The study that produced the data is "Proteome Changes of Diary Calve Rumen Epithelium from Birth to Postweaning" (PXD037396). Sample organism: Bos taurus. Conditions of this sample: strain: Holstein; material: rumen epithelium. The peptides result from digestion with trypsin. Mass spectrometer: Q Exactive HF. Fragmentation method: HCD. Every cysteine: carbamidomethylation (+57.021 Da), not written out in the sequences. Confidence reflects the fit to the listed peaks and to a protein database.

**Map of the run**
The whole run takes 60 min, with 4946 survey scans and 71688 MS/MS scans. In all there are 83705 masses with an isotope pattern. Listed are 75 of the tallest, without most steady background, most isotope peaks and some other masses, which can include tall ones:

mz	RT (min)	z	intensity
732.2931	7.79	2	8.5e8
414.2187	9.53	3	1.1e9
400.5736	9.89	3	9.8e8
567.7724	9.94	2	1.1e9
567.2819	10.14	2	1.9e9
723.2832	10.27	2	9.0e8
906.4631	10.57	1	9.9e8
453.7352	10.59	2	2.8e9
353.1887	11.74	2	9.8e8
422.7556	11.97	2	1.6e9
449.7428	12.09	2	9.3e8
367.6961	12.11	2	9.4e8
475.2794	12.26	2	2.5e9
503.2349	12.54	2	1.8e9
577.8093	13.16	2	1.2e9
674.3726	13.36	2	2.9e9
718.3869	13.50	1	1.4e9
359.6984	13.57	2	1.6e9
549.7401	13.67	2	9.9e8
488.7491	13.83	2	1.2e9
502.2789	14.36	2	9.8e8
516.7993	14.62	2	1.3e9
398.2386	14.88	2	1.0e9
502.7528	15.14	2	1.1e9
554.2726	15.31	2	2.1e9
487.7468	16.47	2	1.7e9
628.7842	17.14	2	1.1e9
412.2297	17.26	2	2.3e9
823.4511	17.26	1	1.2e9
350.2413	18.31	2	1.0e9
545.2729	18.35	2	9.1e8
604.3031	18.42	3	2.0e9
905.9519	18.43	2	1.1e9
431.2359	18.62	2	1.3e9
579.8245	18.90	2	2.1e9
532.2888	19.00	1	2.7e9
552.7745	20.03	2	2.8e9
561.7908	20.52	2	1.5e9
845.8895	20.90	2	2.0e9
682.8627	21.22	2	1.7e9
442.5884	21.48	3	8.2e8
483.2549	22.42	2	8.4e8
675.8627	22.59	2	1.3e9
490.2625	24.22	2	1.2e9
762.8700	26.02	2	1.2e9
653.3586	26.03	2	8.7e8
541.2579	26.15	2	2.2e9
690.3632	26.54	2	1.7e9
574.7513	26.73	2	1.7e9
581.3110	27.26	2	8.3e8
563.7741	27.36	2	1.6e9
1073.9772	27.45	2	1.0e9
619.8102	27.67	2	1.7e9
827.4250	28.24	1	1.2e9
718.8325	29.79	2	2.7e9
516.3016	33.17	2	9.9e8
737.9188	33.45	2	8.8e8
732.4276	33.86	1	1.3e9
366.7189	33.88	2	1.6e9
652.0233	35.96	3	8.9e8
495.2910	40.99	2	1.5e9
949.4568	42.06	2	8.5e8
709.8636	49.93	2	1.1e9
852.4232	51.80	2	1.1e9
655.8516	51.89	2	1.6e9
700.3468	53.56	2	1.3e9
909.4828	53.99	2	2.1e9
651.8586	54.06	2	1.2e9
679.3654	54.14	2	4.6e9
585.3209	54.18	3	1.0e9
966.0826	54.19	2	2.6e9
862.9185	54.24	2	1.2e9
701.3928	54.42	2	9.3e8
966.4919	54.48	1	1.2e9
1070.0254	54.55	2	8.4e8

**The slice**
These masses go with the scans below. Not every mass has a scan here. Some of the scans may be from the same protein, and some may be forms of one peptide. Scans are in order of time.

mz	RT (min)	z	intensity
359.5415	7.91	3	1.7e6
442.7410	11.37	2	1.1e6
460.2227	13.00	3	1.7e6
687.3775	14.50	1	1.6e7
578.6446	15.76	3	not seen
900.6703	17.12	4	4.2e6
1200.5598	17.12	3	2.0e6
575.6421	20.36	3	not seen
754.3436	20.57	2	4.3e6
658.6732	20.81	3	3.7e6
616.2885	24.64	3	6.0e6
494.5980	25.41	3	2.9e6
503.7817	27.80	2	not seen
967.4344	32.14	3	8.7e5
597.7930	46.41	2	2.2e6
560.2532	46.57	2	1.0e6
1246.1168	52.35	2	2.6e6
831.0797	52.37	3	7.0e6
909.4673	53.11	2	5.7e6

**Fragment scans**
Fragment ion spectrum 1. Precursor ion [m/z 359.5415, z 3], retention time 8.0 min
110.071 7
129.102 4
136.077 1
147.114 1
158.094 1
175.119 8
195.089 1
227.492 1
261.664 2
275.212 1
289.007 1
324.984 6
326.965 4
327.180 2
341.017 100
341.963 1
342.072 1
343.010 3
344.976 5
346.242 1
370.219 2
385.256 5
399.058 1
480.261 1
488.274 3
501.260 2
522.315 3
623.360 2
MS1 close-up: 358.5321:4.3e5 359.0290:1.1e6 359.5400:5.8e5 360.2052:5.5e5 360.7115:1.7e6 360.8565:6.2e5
Fragment annotation:
m/z 147.114: y1 +K
m/z 275.212: y2 +K
m/z 346.242: y3 +A
m/z 136.077: b2++ +NR
m/z 370.219: b3 +V
m/z 501.260: b4 +M
m/z 129.102: y1-H2O
Assignment: NRVMMVAKK (probable)

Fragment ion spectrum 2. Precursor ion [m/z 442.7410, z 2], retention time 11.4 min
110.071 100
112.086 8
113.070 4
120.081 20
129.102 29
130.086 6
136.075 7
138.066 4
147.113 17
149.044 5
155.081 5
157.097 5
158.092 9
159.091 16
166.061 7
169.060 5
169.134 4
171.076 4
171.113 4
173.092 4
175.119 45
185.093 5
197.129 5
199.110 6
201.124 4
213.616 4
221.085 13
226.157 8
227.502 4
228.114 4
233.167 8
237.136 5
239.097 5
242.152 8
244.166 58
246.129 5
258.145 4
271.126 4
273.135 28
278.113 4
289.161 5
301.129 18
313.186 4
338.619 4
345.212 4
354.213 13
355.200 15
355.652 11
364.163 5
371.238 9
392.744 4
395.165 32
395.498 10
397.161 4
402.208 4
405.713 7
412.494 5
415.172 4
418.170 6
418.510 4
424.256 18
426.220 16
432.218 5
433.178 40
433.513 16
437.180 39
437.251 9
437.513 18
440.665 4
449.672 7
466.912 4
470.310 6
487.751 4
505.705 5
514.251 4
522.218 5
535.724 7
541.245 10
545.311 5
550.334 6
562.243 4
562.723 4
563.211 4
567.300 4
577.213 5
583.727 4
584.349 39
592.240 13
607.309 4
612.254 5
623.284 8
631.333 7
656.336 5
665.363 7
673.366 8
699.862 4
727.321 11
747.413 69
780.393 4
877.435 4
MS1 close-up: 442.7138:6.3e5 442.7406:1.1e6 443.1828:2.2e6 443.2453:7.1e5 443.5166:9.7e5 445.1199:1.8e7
Fragment annotation:
m/z 175.119: y1 +R
m/z 371.238: y3 +PV
m/z 470.310: y4 +V
m/z 584.349: y5 +N
m/z 747.413: y6 +Y
m/z 301.129: b2 +HY
m/z 415.172: b3 +N
m/z 158.092: y1-NH3
m/z 354.213: y3-NH3
m/z 397.161: b3-H2O
m/z 273.135: a2
m/z 110.071: imm H
m/z 112.086: imm R-NH3
m/z 136.075: imm Y
Assignment: HYNVPVR (secure)
Probable co-eluting peptide: KKPPPDDIYVR [z=3] - y3 437.251, y4 550.334, y5 665.363, y6 780.393, y7 877.435

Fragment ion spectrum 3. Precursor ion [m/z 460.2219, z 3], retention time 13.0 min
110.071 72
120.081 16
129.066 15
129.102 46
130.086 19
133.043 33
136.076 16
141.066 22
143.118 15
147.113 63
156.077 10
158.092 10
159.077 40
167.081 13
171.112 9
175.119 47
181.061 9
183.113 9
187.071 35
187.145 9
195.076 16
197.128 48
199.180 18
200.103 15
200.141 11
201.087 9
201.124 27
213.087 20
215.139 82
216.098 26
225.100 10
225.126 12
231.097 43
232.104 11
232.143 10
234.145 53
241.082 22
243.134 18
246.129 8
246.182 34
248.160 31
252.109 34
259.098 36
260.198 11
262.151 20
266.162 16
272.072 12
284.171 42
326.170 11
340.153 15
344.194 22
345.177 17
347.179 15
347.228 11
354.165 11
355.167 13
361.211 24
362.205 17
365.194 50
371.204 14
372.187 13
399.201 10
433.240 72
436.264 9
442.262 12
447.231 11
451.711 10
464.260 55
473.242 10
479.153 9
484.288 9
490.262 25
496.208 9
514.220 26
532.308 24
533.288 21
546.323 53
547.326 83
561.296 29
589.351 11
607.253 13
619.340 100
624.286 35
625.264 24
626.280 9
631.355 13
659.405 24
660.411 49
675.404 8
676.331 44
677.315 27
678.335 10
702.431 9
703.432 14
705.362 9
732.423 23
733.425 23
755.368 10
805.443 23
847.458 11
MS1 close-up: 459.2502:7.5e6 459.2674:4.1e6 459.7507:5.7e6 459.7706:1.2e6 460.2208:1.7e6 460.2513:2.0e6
Fragment annotation:
m/z 147.113: y1 +K
m/z 284.171: y2 +H
m/z 399.201: y3 +D
m/z 200.103: y3++
m/z 514.220: y4 +N[Deamidated]
m/z 755.368: y6 +LQ
m/z 252.109: b2 +HN
m/z 365.194: b3 +I
m/z 464.260: b4 +V
m/z 624.286: b5 +C
m/z 129.102: y1-H2O
m/z 130.086: y1-NH3
m/z 266.162: y2-H2O
m/z 496.208: y4-H2O
m/z 625.264: y5-NH3
m/z 347.179: b3-H2O
m/z 447.231: b4-NH3
m/z 436.264: a4
m/z 110.071: imm H
m/z 133.043: imm C(cam)
Assignment: HNIVCLQN[Deamidated]DHK (secure)

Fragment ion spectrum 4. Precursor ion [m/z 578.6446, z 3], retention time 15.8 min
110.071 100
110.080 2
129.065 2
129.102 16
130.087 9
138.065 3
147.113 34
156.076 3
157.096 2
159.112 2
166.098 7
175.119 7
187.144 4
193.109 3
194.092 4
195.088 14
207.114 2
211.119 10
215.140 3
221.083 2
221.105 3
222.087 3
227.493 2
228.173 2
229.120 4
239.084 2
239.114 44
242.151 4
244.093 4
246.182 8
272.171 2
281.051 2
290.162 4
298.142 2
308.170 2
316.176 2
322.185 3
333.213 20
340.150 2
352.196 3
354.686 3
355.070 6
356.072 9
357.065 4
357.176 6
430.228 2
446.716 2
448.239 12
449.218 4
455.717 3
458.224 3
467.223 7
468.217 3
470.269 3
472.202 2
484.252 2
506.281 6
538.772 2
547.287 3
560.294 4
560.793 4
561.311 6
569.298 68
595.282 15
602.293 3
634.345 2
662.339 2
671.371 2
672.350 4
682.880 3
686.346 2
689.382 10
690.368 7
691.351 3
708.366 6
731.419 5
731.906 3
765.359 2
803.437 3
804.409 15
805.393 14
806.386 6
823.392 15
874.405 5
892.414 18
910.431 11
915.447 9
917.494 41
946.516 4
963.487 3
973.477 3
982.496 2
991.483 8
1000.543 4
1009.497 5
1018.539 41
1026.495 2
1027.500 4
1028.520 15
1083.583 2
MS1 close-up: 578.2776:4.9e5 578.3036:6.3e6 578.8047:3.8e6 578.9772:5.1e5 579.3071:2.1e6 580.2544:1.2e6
Fragment annotation:
m/z 175.119: y1 +R
m/z 272.171: y2 +P
m/z 506.281: y4 +PH
m/z 634.345: y5 +Q
m/z 946.516: y9
m/z 1083.583: y10 +H
m/z 682.880: y13++ +PLA
m/z 731.419: y14++ +P
m/z 803.437: y16++ +SG
m/z 129.065: b2 +GA
m/z 467.223: b6
m/z 569.298: y11-NH3++
m/z 449.218: b6-H2O
m/z 322.185: LAH internal
m/z 110.071: imm H
Assignment: GASGPPLAHGAALQPHPR (secure)

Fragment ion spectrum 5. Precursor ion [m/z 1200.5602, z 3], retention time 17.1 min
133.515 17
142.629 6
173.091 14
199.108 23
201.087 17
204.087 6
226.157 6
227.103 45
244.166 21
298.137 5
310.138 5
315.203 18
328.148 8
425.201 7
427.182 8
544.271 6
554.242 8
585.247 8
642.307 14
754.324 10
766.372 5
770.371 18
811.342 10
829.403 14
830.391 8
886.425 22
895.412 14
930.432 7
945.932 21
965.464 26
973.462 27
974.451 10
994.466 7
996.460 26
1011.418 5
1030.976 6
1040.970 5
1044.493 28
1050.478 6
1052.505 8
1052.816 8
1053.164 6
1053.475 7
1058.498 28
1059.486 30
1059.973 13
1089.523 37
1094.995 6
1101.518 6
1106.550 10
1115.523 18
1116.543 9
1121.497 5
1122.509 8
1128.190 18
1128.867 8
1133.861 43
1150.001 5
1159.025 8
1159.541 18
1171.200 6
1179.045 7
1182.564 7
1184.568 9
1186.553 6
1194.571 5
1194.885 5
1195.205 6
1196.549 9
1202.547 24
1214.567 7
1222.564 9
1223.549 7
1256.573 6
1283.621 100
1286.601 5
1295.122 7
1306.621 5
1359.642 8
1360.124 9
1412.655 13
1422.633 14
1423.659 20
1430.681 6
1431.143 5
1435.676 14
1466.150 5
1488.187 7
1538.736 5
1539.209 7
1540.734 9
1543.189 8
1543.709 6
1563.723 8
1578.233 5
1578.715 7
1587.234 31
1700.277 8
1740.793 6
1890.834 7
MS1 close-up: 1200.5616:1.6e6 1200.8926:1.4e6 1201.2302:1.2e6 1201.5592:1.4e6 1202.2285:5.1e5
Fragment annotation:
m/z 244.166: y2 +PK
m/z 315.203: y3 +A
m/z 544.271: y6 +GGD
m/z 829.403: y9 +PST
m/z 886.425: y10 +G
m/z 973.462: y11 +S
m/z 1044.493: y12 +A
m/z 1115.523: y13 +A
m/z 1186.553: y14 +A
m/z 1283.621: y15 +P
m/z 642.307: y15++
m/z 1412.655: y16 +E
m/z 1540.734: y17 +Q
m/z 1740.793: y19 +AE
m/z 1089.523: y23++
m/z 1202.547: y25++ +PE
m/z 1295.122: y27++ +GK
m/z 1359.642: y28++ +E
m/z 1423.659: y30++ +GA
m/z 1488.187: y31++ +E
m/z 1538.736: y32++ +T
m/z 1587.234: y33++ +P
m/z 1101.518: y34+++ +E
m/z 1700.277: y35++ +P
m/z 1133.861: y35+++
m/z 201.087: b2 +AE
m/z 298.137: b3 +P
m/z 427.182: b4 +E
m/z 754.324: b7 +PTE
m/z 811.342: b8 +G
m/z 1011.418: b10 +AE
m/z 1196.549: b12 +GK
m/z 1422.633: b14 +PE
m/z 930.432: b18++
m/z 1159.025: b22++
m/z 1286.601: y27-NH3++
m/z 1578.233: y33-H2O++
m/z 1578.715: y33-NH3++
m/z 1150.001: b22-H2O++
m/z 173.091: a2
m/z 1194.571: precursor-H2O+++
m/z 1194.885: precursor-NH3+++
m/z 199.108: PT internal
m/z 227.103: EP internal
m/z 310.138: EPT-H2O internal
m/z 328.148: EPT internal
m/z 425.201: PEPT internal
m/z 554.242: PEPTE internal
m/z 585.247: PTEGAE internal
Assignment: AEPEPTEGAEGKPEPPKDAEQEPAAASGPSTGGDAPK (secure)

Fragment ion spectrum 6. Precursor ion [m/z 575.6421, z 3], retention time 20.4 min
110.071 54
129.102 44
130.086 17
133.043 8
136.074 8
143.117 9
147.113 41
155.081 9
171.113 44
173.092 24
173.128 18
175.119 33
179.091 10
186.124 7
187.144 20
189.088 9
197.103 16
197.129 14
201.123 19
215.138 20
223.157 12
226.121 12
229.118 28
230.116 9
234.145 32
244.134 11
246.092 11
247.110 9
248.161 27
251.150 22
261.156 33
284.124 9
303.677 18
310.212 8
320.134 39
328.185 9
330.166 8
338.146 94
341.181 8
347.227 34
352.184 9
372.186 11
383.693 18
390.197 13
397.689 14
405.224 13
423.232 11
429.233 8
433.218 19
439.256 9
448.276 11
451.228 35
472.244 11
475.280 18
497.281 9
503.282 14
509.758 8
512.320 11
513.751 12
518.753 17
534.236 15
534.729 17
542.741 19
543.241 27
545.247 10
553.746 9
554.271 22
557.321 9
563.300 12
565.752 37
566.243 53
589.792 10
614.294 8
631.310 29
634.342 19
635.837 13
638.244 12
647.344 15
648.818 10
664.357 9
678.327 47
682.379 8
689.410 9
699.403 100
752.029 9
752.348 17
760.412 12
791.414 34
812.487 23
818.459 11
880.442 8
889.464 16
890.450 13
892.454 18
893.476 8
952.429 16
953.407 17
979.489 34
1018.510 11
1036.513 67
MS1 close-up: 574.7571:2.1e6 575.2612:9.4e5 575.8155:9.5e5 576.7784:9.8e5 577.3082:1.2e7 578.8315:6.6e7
Fragment annotation:
m/z 147.113: y1 +K
m/z 234.145: y2 +S
m/z 347.227: y3 +L
m/z 689.410: y7
m/z 818.459: y8 +E
m/z 497.281: b5
m/z 634.342: b6 +H
m/z 397.689: b7++ +C
m/z 518.753: b9++ +LE
m/z 554.271: b10++ +A
m/z 589.792: b11++ +A
m/z 129.102: y1-H2O
m/z 130.086: y1-NH3
m/z 215.138: y4-NH3++
m/z 423.232: b4-NH3
m/z 631.310: b12-H2O++
m/z 110.071: imm H
m/z 133.043: imm C(cam)
Assignment: SRPVGHCLEAATVLSK (secure)

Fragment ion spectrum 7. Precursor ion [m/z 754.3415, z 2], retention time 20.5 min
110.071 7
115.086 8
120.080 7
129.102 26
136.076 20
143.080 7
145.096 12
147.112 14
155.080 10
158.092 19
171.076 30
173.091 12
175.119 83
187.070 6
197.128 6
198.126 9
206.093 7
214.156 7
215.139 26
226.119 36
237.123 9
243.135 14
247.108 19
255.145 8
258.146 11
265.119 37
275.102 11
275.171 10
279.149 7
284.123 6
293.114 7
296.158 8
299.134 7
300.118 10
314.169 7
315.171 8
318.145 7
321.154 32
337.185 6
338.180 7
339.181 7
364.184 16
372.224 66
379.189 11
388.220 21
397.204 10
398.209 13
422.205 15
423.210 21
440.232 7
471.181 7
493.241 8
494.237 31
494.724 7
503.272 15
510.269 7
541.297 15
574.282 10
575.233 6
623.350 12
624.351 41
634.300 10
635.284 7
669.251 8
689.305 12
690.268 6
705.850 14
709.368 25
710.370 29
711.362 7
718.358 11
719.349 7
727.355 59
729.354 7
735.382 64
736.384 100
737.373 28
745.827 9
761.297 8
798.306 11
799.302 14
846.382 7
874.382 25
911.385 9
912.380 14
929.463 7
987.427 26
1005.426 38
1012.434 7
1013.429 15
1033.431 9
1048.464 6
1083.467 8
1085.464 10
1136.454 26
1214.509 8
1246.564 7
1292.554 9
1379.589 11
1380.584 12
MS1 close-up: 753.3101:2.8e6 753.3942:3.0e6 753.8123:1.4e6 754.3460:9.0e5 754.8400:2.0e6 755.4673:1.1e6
Fragment annotation:
m/z 147.112: y1 +K
m/z 275.171: y2 +Q
m/z 372.224: y3 +P
m/z 503.272: y4 +M
m/z 634.300: y5 +M
m/z 1048.464: y9
m/z 1292.554: y11 +DE
m/z 1379.589: y12 +S
m/z 575.233: b5
m/z 690.268: b6 +D
m/z 761.297: b7 +A
m/z 874.382: b8 +L
m/z 1005.426: b9 +M
m/z 1136.454: b10 +M
m/z 129.102: y1-H2O
m/z 258.146: y2-NH3
m/z 198.126: b2-H2O
m/z 987.427: b9-H2O
m/z 846.382: a8
m/z 745.827: precursor-NH3++
m/z 1380.584: y12 13C
Assignment: KSDEDDALMMPQK (secure)

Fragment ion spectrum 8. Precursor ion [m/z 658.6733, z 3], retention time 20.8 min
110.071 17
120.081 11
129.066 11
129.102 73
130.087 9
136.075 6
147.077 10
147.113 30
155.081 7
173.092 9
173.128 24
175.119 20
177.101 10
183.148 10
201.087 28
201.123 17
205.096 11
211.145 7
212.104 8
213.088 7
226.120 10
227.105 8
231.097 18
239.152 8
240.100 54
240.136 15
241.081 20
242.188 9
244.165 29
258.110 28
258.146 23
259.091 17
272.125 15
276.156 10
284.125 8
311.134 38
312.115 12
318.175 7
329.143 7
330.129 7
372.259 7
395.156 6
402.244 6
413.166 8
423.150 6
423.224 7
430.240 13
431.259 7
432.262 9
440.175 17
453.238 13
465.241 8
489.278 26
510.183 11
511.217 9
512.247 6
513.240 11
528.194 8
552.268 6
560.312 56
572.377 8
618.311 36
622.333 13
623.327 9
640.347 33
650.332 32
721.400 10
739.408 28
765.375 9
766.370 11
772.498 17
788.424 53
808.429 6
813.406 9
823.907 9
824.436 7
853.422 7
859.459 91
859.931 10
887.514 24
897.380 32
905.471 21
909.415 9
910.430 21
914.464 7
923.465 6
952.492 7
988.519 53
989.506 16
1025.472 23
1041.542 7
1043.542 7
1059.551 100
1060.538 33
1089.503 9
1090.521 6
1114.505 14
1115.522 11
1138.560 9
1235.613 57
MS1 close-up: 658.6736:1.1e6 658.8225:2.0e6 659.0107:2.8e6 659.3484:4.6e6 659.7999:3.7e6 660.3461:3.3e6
Fragment annotation:
m/z 147.113: y1 +K
m/z 276.156: y2 +E
m/z 423.224: y3 +F
m/z 552.268: y4 +E
m/z 897.380: y7 +SEE
m/z 1025.472: y8 +K
m/z 513.240: y8++
m/z 1138.560: y9 +L
m/z 1235.613: y10 +P
m/z 618.311: y10++
m/z 823.907: y15++
m/z 923.465: y17++ +QA
m/z 640.347: b7
m/z 739.408: b8 +V
m/z 914.464: b17++
m/z 129.102: y1-H2O
m/z 130.087: y1-NH3
m/z 258.146: y2-H2O
m/z 239.152: b2-H2O
m/z 240.136: b2-NH3
m/z 120.081: b2-H2O++
m/z 465.241: b5-NH3
m/z 622.333: b7-H2O
m/z 623.327: b7-NH3
m/z 721.400: b8-H2O
m/z 905.471: b17-H2O++
m/z 226.120: AGP internal
Assignment: KQAGPASVPLKSEEEFEK (secure)
Probable co-eluting peptide: EEATDLSSLKPK [z=2] - y2 244.165, b2 259.091, b3 330.129, y3 372.259, y5 572.377, y8 887.514

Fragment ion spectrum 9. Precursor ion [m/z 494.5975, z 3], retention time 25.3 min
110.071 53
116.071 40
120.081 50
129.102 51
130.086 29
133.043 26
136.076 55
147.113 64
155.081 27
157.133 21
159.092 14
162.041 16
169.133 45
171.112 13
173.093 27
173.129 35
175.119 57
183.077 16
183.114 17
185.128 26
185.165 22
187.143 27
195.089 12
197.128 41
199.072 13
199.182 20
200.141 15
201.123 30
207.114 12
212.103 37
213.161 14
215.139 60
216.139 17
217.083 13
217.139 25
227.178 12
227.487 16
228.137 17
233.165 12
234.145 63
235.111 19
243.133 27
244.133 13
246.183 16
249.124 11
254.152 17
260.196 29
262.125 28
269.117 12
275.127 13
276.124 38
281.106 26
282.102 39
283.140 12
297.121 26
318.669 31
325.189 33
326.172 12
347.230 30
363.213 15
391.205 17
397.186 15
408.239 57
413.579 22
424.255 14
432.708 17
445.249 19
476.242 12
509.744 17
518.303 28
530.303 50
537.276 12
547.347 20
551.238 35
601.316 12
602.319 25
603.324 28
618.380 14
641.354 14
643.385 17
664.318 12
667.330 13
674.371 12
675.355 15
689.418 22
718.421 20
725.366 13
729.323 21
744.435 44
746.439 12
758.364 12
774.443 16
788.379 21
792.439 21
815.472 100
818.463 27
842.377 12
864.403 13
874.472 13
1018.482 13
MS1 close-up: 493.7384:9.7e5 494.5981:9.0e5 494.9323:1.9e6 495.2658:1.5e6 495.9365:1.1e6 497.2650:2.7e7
Against scan 6, this peptide measures about 243.13 Da lighter. The peaks in common include that scan's y1, y2, y3, y7 and y8. Shifted by that mass, divided by the ion's charge: that scan's b5 to 254.152 (b3 here), b6 to 391.205 (b4 here), b7++ to 276.124 (b5++ here), b9++ to 397.186 (b7++ here), b10++ to 432.708 (b8++ here).
Fragment annotation:
m/z 147.113: y1 +K
m/z 234.145: y2 +S
m/z 347.230: y3 +L
m/z 547.347: y5 +TV
m/z 618.380: y6 +A
m/z 689.418: y7 +A
m/z 818.463: y8 +E
m/z 197.128: b2 +PV
m/z 254.152: b3 +G
m/z 391.205: b4 +H
m/z 551.238: b5 +C
m/z 276.124: b5++
m/z 664.318: b6 +L
m/z 397.186: b7++ +E
m/z 864.403: b8 +A
m/z 432.708: b8++
m/z 129.102: y1-H2O
m/z 130.086: y1-NH3
m/z 215.139: y4-NH3++
m/z 537.276: y10-H2O++
m/z 1018.482: b10-H2O
m/z 509.744: b10-H2O++
m/z 169.133: a2
m/z 363.213: a4
m/z 110.071: imm H
m/z 133.043: imm C(cam)
Assignment: PVGHCLEAATVLSK (secure)

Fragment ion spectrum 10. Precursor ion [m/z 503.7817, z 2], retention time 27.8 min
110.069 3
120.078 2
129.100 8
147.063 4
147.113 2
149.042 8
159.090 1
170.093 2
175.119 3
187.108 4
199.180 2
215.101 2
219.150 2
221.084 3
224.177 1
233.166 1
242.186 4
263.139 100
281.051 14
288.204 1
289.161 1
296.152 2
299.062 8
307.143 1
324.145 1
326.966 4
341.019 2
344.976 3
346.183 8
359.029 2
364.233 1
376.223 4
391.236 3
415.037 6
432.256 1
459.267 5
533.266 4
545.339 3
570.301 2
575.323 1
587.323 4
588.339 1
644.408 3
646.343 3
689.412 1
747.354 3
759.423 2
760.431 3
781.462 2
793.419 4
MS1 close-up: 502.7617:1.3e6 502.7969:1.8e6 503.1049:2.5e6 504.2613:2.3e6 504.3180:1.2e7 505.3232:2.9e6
Fragment annotation: no assignments
Assignment: unassigned

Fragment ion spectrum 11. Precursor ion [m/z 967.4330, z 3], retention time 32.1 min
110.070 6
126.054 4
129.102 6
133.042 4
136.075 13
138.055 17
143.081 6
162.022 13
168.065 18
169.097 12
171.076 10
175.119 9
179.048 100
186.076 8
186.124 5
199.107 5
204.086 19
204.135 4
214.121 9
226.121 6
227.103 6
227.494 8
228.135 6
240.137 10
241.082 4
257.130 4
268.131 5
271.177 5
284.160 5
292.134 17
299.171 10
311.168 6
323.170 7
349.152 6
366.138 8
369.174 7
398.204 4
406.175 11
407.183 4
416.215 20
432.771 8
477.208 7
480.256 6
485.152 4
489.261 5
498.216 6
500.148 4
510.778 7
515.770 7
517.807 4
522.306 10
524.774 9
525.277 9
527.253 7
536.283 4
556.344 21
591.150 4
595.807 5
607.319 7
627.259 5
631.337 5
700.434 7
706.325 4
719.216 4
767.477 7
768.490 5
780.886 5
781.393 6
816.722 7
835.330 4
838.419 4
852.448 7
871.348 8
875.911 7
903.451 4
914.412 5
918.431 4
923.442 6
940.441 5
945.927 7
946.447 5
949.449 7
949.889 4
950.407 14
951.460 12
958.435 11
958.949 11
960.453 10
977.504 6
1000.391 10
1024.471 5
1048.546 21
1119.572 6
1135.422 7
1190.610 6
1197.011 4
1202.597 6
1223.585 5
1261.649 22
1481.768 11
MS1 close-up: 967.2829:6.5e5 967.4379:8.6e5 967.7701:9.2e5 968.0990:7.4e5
Fragment annotation:
m/z 179.048: y1 +C
m/z 292.134: y2 +L
m/z 349.152: y3 +G
m/z 406.175: y4 +G
m/z 477.208: y5 +A
m/z 143.081: b2 +AA
m/z 214.121: b3 +A
m/z 311.168: b4 +P
m/z 536.283: b6 +PQ
m/z 607.319: b7 +A
m/z 1119.572: b12
m/z 1190.610: b13 +A
m/z 595.807: b13++
m/z 1261.649: b14 +A
m/z 631.337: b14++
m/z 186.124: a3
m/z 228.135: GGL internal
m/z 299.171: AGGL internal
m/z 323.170: PPQ internal
m/z 369.174: PAAE internal
m/z 498.216: PAAEE internal
m/z 522.306: PPQAK internal
m/z 627.259: PAAEEE internal
m/z 133.042: imm C(cam)
m/z 136.075: imm Y
Assignment: AAAPPQAKPEGTAAPAAEEEEDEYAGGLC (probable)

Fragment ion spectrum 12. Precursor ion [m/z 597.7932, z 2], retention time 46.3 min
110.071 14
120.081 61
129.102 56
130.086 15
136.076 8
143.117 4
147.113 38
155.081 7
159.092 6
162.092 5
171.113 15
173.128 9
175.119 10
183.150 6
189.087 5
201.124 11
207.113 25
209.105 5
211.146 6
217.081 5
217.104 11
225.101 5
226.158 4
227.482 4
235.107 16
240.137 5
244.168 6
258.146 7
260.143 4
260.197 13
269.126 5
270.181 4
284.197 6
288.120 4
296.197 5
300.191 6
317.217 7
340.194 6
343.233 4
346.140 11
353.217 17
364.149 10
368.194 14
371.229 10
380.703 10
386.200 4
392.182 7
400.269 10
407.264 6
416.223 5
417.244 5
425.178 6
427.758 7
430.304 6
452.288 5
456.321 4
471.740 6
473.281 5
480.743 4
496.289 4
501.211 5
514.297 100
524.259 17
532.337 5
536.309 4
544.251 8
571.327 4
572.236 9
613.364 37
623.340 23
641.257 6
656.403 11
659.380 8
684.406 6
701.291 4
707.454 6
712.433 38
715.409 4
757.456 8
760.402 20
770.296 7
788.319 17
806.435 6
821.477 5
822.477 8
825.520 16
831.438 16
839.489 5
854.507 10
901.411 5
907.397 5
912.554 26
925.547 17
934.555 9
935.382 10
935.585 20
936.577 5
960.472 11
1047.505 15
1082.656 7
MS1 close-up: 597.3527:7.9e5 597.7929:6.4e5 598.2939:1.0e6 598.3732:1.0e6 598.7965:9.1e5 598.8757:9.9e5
Fragment annotation:
m/z 147.113: y1 +K
m/z 260.197: y2 +L
m/z 407.264: y3 +F
m/z 536.309: y4 +E
m/z 623.340: y5 +S
m/z 760.402: y6 +H
m/z 380.703: y6++
m/z 831.438: y7 +A
m/z 416.223: y7++
m/z 960.472: y8 +E
m/z 480.743: y8++
m/z 1047.505: y9 +S
m/z 524.259: y9++
m/z 235.107: b2 +FS
m/z 364.149: b3 +E
m/z 788.319: b7
m/z 935.382: b8 +F
m/z 129.102: y1-H2O
m/z 130.086: y1-NH3
m/z 471.740: y8-H2O++
m/z 346.140: b3-H2O
m/z 641.257: b6-H2O
m/z 207.113: a2
m/z 907.397: a8
m/z 288.120: SEA internal
m/z 425.178: SEAH internal
m/z 501.211: HSEF internal
m/z 110.071: imm H
m/z 120.081: imm F
Assignment: FSEAHSEFLK (secure)

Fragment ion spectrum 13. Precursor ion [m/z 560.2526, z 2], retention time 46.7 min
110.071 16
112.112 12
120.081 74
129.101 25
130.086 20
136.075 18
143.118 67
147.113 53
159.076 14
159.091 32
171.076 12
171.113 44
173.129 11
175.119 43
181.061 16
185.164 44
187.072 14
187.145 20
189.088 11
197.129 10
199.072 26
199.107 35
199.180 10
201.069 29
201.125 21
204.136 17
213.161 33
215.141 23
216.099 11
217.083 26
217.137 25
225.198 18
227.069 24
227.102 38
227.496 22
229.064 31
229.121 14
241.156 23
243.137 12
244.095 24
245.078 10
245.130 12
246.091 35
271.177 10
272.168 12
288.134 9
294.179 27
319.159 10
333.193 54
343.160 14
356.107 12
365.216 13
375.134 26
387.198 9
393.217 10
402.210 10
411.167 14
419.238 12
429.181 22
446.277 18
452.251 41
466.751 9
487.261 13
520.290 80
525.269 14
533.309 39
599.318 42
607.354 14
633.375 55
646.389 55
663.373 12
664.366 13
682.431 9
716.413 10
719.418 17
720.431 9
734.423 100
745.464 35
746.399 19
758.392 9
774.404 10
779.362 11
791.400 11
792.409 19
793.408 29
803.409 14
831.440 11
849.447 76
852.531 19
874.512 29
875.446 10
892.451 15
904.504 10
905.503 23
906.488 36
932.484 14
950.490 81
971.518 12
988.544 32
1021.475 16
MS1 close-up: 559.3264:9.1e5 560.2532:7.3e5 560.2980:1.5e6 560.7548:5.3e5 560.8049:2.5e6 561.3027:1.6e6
Fragment annotation:
m/z 147.113: y1 +K
m/z 294.179: y2 +F
m/z 365.216: y3 +A
m/z 452.251: y4 +S
m/z 599.318: y5 +F
m/z 746.399: y6 +F
m/z 875.446: y7 +E
m/z 245.078: b2 +ED
m/z 129.101: y1-H2O
m/z 130.086: y1-NH3
m/z 227.069: b2-H2O
m/z 356.107: b3-H2O
m/z 217.083: a2
m/z 120.081: imm F
Assignment: EDEFFSAFK (secure)
Probable co-eluting peptide: MNEVISLWK [z=2] - b2 246.091, y2 333.193, b3 375.134, y3 446.277, y4 533.309, y5 646.389, y6 745.464, y8 988.544

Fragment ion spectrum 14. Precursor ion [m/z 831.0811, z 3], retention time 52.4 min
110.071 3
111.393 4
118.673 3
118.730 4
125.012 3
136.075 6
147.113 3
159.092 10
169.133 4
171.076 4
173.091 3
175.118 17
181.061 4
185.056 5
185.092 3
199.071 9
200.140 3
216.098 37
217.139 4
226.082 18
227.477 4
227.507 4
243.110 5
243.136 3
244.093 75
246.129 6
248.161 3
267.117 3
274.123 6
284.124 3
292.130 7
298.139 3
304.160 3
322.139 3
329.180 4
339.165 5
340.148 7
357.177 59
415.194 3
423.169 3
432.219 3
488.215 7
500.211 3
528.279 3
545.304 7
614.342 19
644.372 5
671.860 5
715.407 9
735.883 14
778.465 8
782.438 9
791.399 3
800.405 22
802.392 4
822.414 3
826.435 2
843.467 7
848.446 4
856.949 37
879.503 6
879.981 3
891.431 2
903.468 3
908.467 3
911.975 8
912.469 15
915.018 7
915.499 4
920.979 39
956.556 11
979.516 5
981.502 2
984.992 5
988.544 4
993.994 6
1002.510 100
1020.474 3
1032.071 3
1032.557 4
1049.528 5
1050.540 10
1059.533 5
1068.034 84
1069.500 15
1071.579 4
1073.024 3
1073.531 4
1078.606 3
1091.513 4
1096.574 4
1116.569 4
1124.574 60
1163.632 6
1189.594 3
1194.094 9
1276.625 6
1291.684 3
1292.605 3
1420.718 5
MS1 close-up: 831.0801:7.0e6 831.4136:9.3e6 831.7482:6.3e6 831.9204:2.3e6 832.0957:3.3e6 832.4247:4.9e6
Fragment annotation:
m/z 175.118: y1 +R
m/z 304.160: y2 +E
m/z 432.219: y3 +Q
m/z 545.304: y4 +L
m/z 644.372: y5 +V
m/z 715.407: y6 +A
m/z 843.467: y7 +Q
m/z 956.556: y8 +L
m/z 1071.579: y9 +D
m/z 614.342: y10++ +R
m/z 671.860: y11++ +D
m/z 735.883: y12++ +Q
m/z 800.405: y13++ +E
m/z 856.949: y14++ +L
m/z 920.979: y15++ +Q
m/z 1002.510: y16++ +Y
m/z 1068.034: y17++ +M
m/z 1124.574: y18++ +L
m/z 244.093: b2 +NE
m/z 357.177: b3 +L
m/z 488.215: b4 +M
m/z 415.194: y3-NH3
m/z 528.279: y4-NH3
m/z 826.435: y7-NH3
m/z 791.399: y13-H2O++
m/z 848.446: y14-NH3++
m/z 911.975: y15-H2O++
m/z 912.469: y15-NH3++
m/z 993.994: y16-NH3++
m/z 226.082: b2-H2O
m/z 339.165: b3-H2O
m/z 340.148: b3-NH3
m/z 216.098: a2
m/z 329.180: a3
m/z 292.130: YQ internal
m/z 423.169: MYQ internal
m/z 136.075: imm Y
Assignment: NELMYQLEQDRDLQAVLQER (secure)

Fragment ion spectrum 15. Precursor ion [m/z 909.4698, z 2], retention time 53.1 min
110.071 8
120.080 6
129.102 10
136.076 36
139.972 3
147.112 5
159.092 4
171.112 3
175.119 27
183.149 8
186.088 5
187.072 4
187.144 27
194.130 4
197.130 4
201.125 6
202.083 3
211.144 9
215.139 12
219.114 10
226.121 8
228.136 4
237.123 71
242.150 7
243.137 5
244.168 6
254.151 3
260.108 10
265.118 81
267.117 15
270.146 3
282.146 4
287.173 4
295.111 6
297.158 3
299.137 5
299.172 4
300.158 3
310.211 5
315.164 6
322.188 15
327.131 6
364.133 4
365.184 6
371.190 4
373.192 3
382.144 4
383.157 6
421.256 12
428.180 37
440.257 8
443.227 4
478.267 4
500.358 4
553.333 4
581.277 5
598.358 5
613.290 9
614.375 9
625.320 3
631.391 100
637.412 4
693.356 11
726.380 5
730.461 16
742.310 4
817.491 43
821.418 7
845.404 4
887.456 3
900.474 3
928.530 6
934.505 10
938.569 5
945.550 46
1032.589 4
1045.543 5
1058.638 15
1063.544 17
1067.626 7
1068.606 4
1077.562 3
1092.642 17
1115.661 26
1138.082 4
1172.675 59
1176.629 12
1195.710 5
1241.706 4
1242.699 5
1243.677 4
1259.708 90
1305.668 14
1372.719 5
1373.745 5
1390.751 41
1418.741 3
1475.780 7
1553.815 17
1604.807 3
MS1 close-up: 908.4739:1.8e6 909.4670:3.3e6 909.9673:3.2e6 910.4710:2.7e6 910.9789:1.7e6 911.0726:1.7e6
Fragment annotation:
m/z 175.119: y1 +R
m/z 322.188: y2 +F
m/z 421.256: y3 +V
m/z 631.391: y5 +PI
m/z 730.461: y6 +V
m/z 817.491: y7 +S
m/z 945.550: y8 +Q
m/z 1058.638: y9 +L
m/z 1115.661: y10 +G
m/z 1172.675: y11 +G
m/z 1259.708: y12 +S
m/z 1390.751: y13 +M
m/z 1553.815: y14 +Y
m/z 265.118: b2 +TY
m/z 428.180: b3 +Y
m/z 928.530: y8-NH3
m/z 1241.706: y12-H2O
m/z 1242.699: y12-NH3
m/z 237.123: a2
m/z 171.112: GL internal
m/z 183.149: PI-CO internal
m/z 197.130: VP internal
m/z 202.083: SGG internal
m/z 211.144: PI internal
m/z 228.136: GGL internal
m/z 242.150: LQ internal
m/z 267.117: YM-CO internal
m/z 295.111: YM internal
m/z 297.158: QSV-H2O internal
m/z 299.137: YY-CO internal
m/z 299.172: GLQ internal
m/z 310.211: VPI internal
m/z 315.164: QSV internal
m/z 327.131: YY internal
m/z 364.133: YMS-H2O internal
m/z 382.144: YMS internal
m/z 120.080: imm F
m/z 136.076: imm Y
Assignment: TYYMSGGLQSVPIVFR (secure)

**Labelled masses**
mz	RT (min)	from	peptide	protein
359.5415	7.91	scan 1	NRVMMVAKK	PDIA3
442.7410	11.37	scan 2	HYNVPVR	OTULIN
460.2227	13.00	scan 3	HNIVCLQN[Deamidated]DHK	PSMD9
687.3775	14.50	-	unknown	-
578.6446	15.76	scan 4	GASGPPLAHGAALQPHPR	TRIP6
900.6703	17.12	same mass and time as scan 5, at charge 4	AEPEPTEGAEGKPEPPKDAEQEPAAASGPSTGGDAPK	BASP1
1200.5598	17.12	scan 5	AEPEPTEGAEGKPEPPKDAEQEPAAASGPSTGGDAPK	BASP1
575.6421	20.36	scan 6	SRPVGHCLEAATVLSK	PDHB
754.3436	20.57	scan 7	KSDEDDALMMPQK	CD82
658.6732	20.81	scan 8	KQAGPASVPLKSEEEFEK	PDIA3
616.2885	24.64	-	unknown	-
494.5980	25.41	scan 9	PVGHCLEAATVLSK	PDHB
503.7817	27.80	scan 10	unknown	-
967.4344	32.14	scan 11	AAAPPQAKPEGTAAPAAEEEEDEYAGGLC	NAPG
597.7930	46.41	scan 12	FSEAHSEFLK	PDIA3
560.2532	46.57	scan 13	EDEFFSAFK	XDH
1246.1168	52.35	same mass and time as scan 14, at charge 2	NELMYQLEQDRDLQAVLQER	DHX9
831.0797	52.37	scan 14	NELMYQLEQDRDLQAVLQER	DHX9
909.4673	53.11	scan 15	TYYMSGGLQSVPIVFR	PDHB

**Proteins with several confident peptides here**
- Scans 1, 8 and 12: 3 peptides of Protein disulfide-isomerase A3 (PDIA3, P38657). These scans cover residues 130-147, 164-173 and 281-289 of its 505 residues.
- Scans 6, 9 and 15: 3 peptides of Pyruvate dehydrogenase E1 component subunit beta, mitochondrial (PDHB, P11966). These scans cover residues 130-145 and 243-258 of its 359 residues.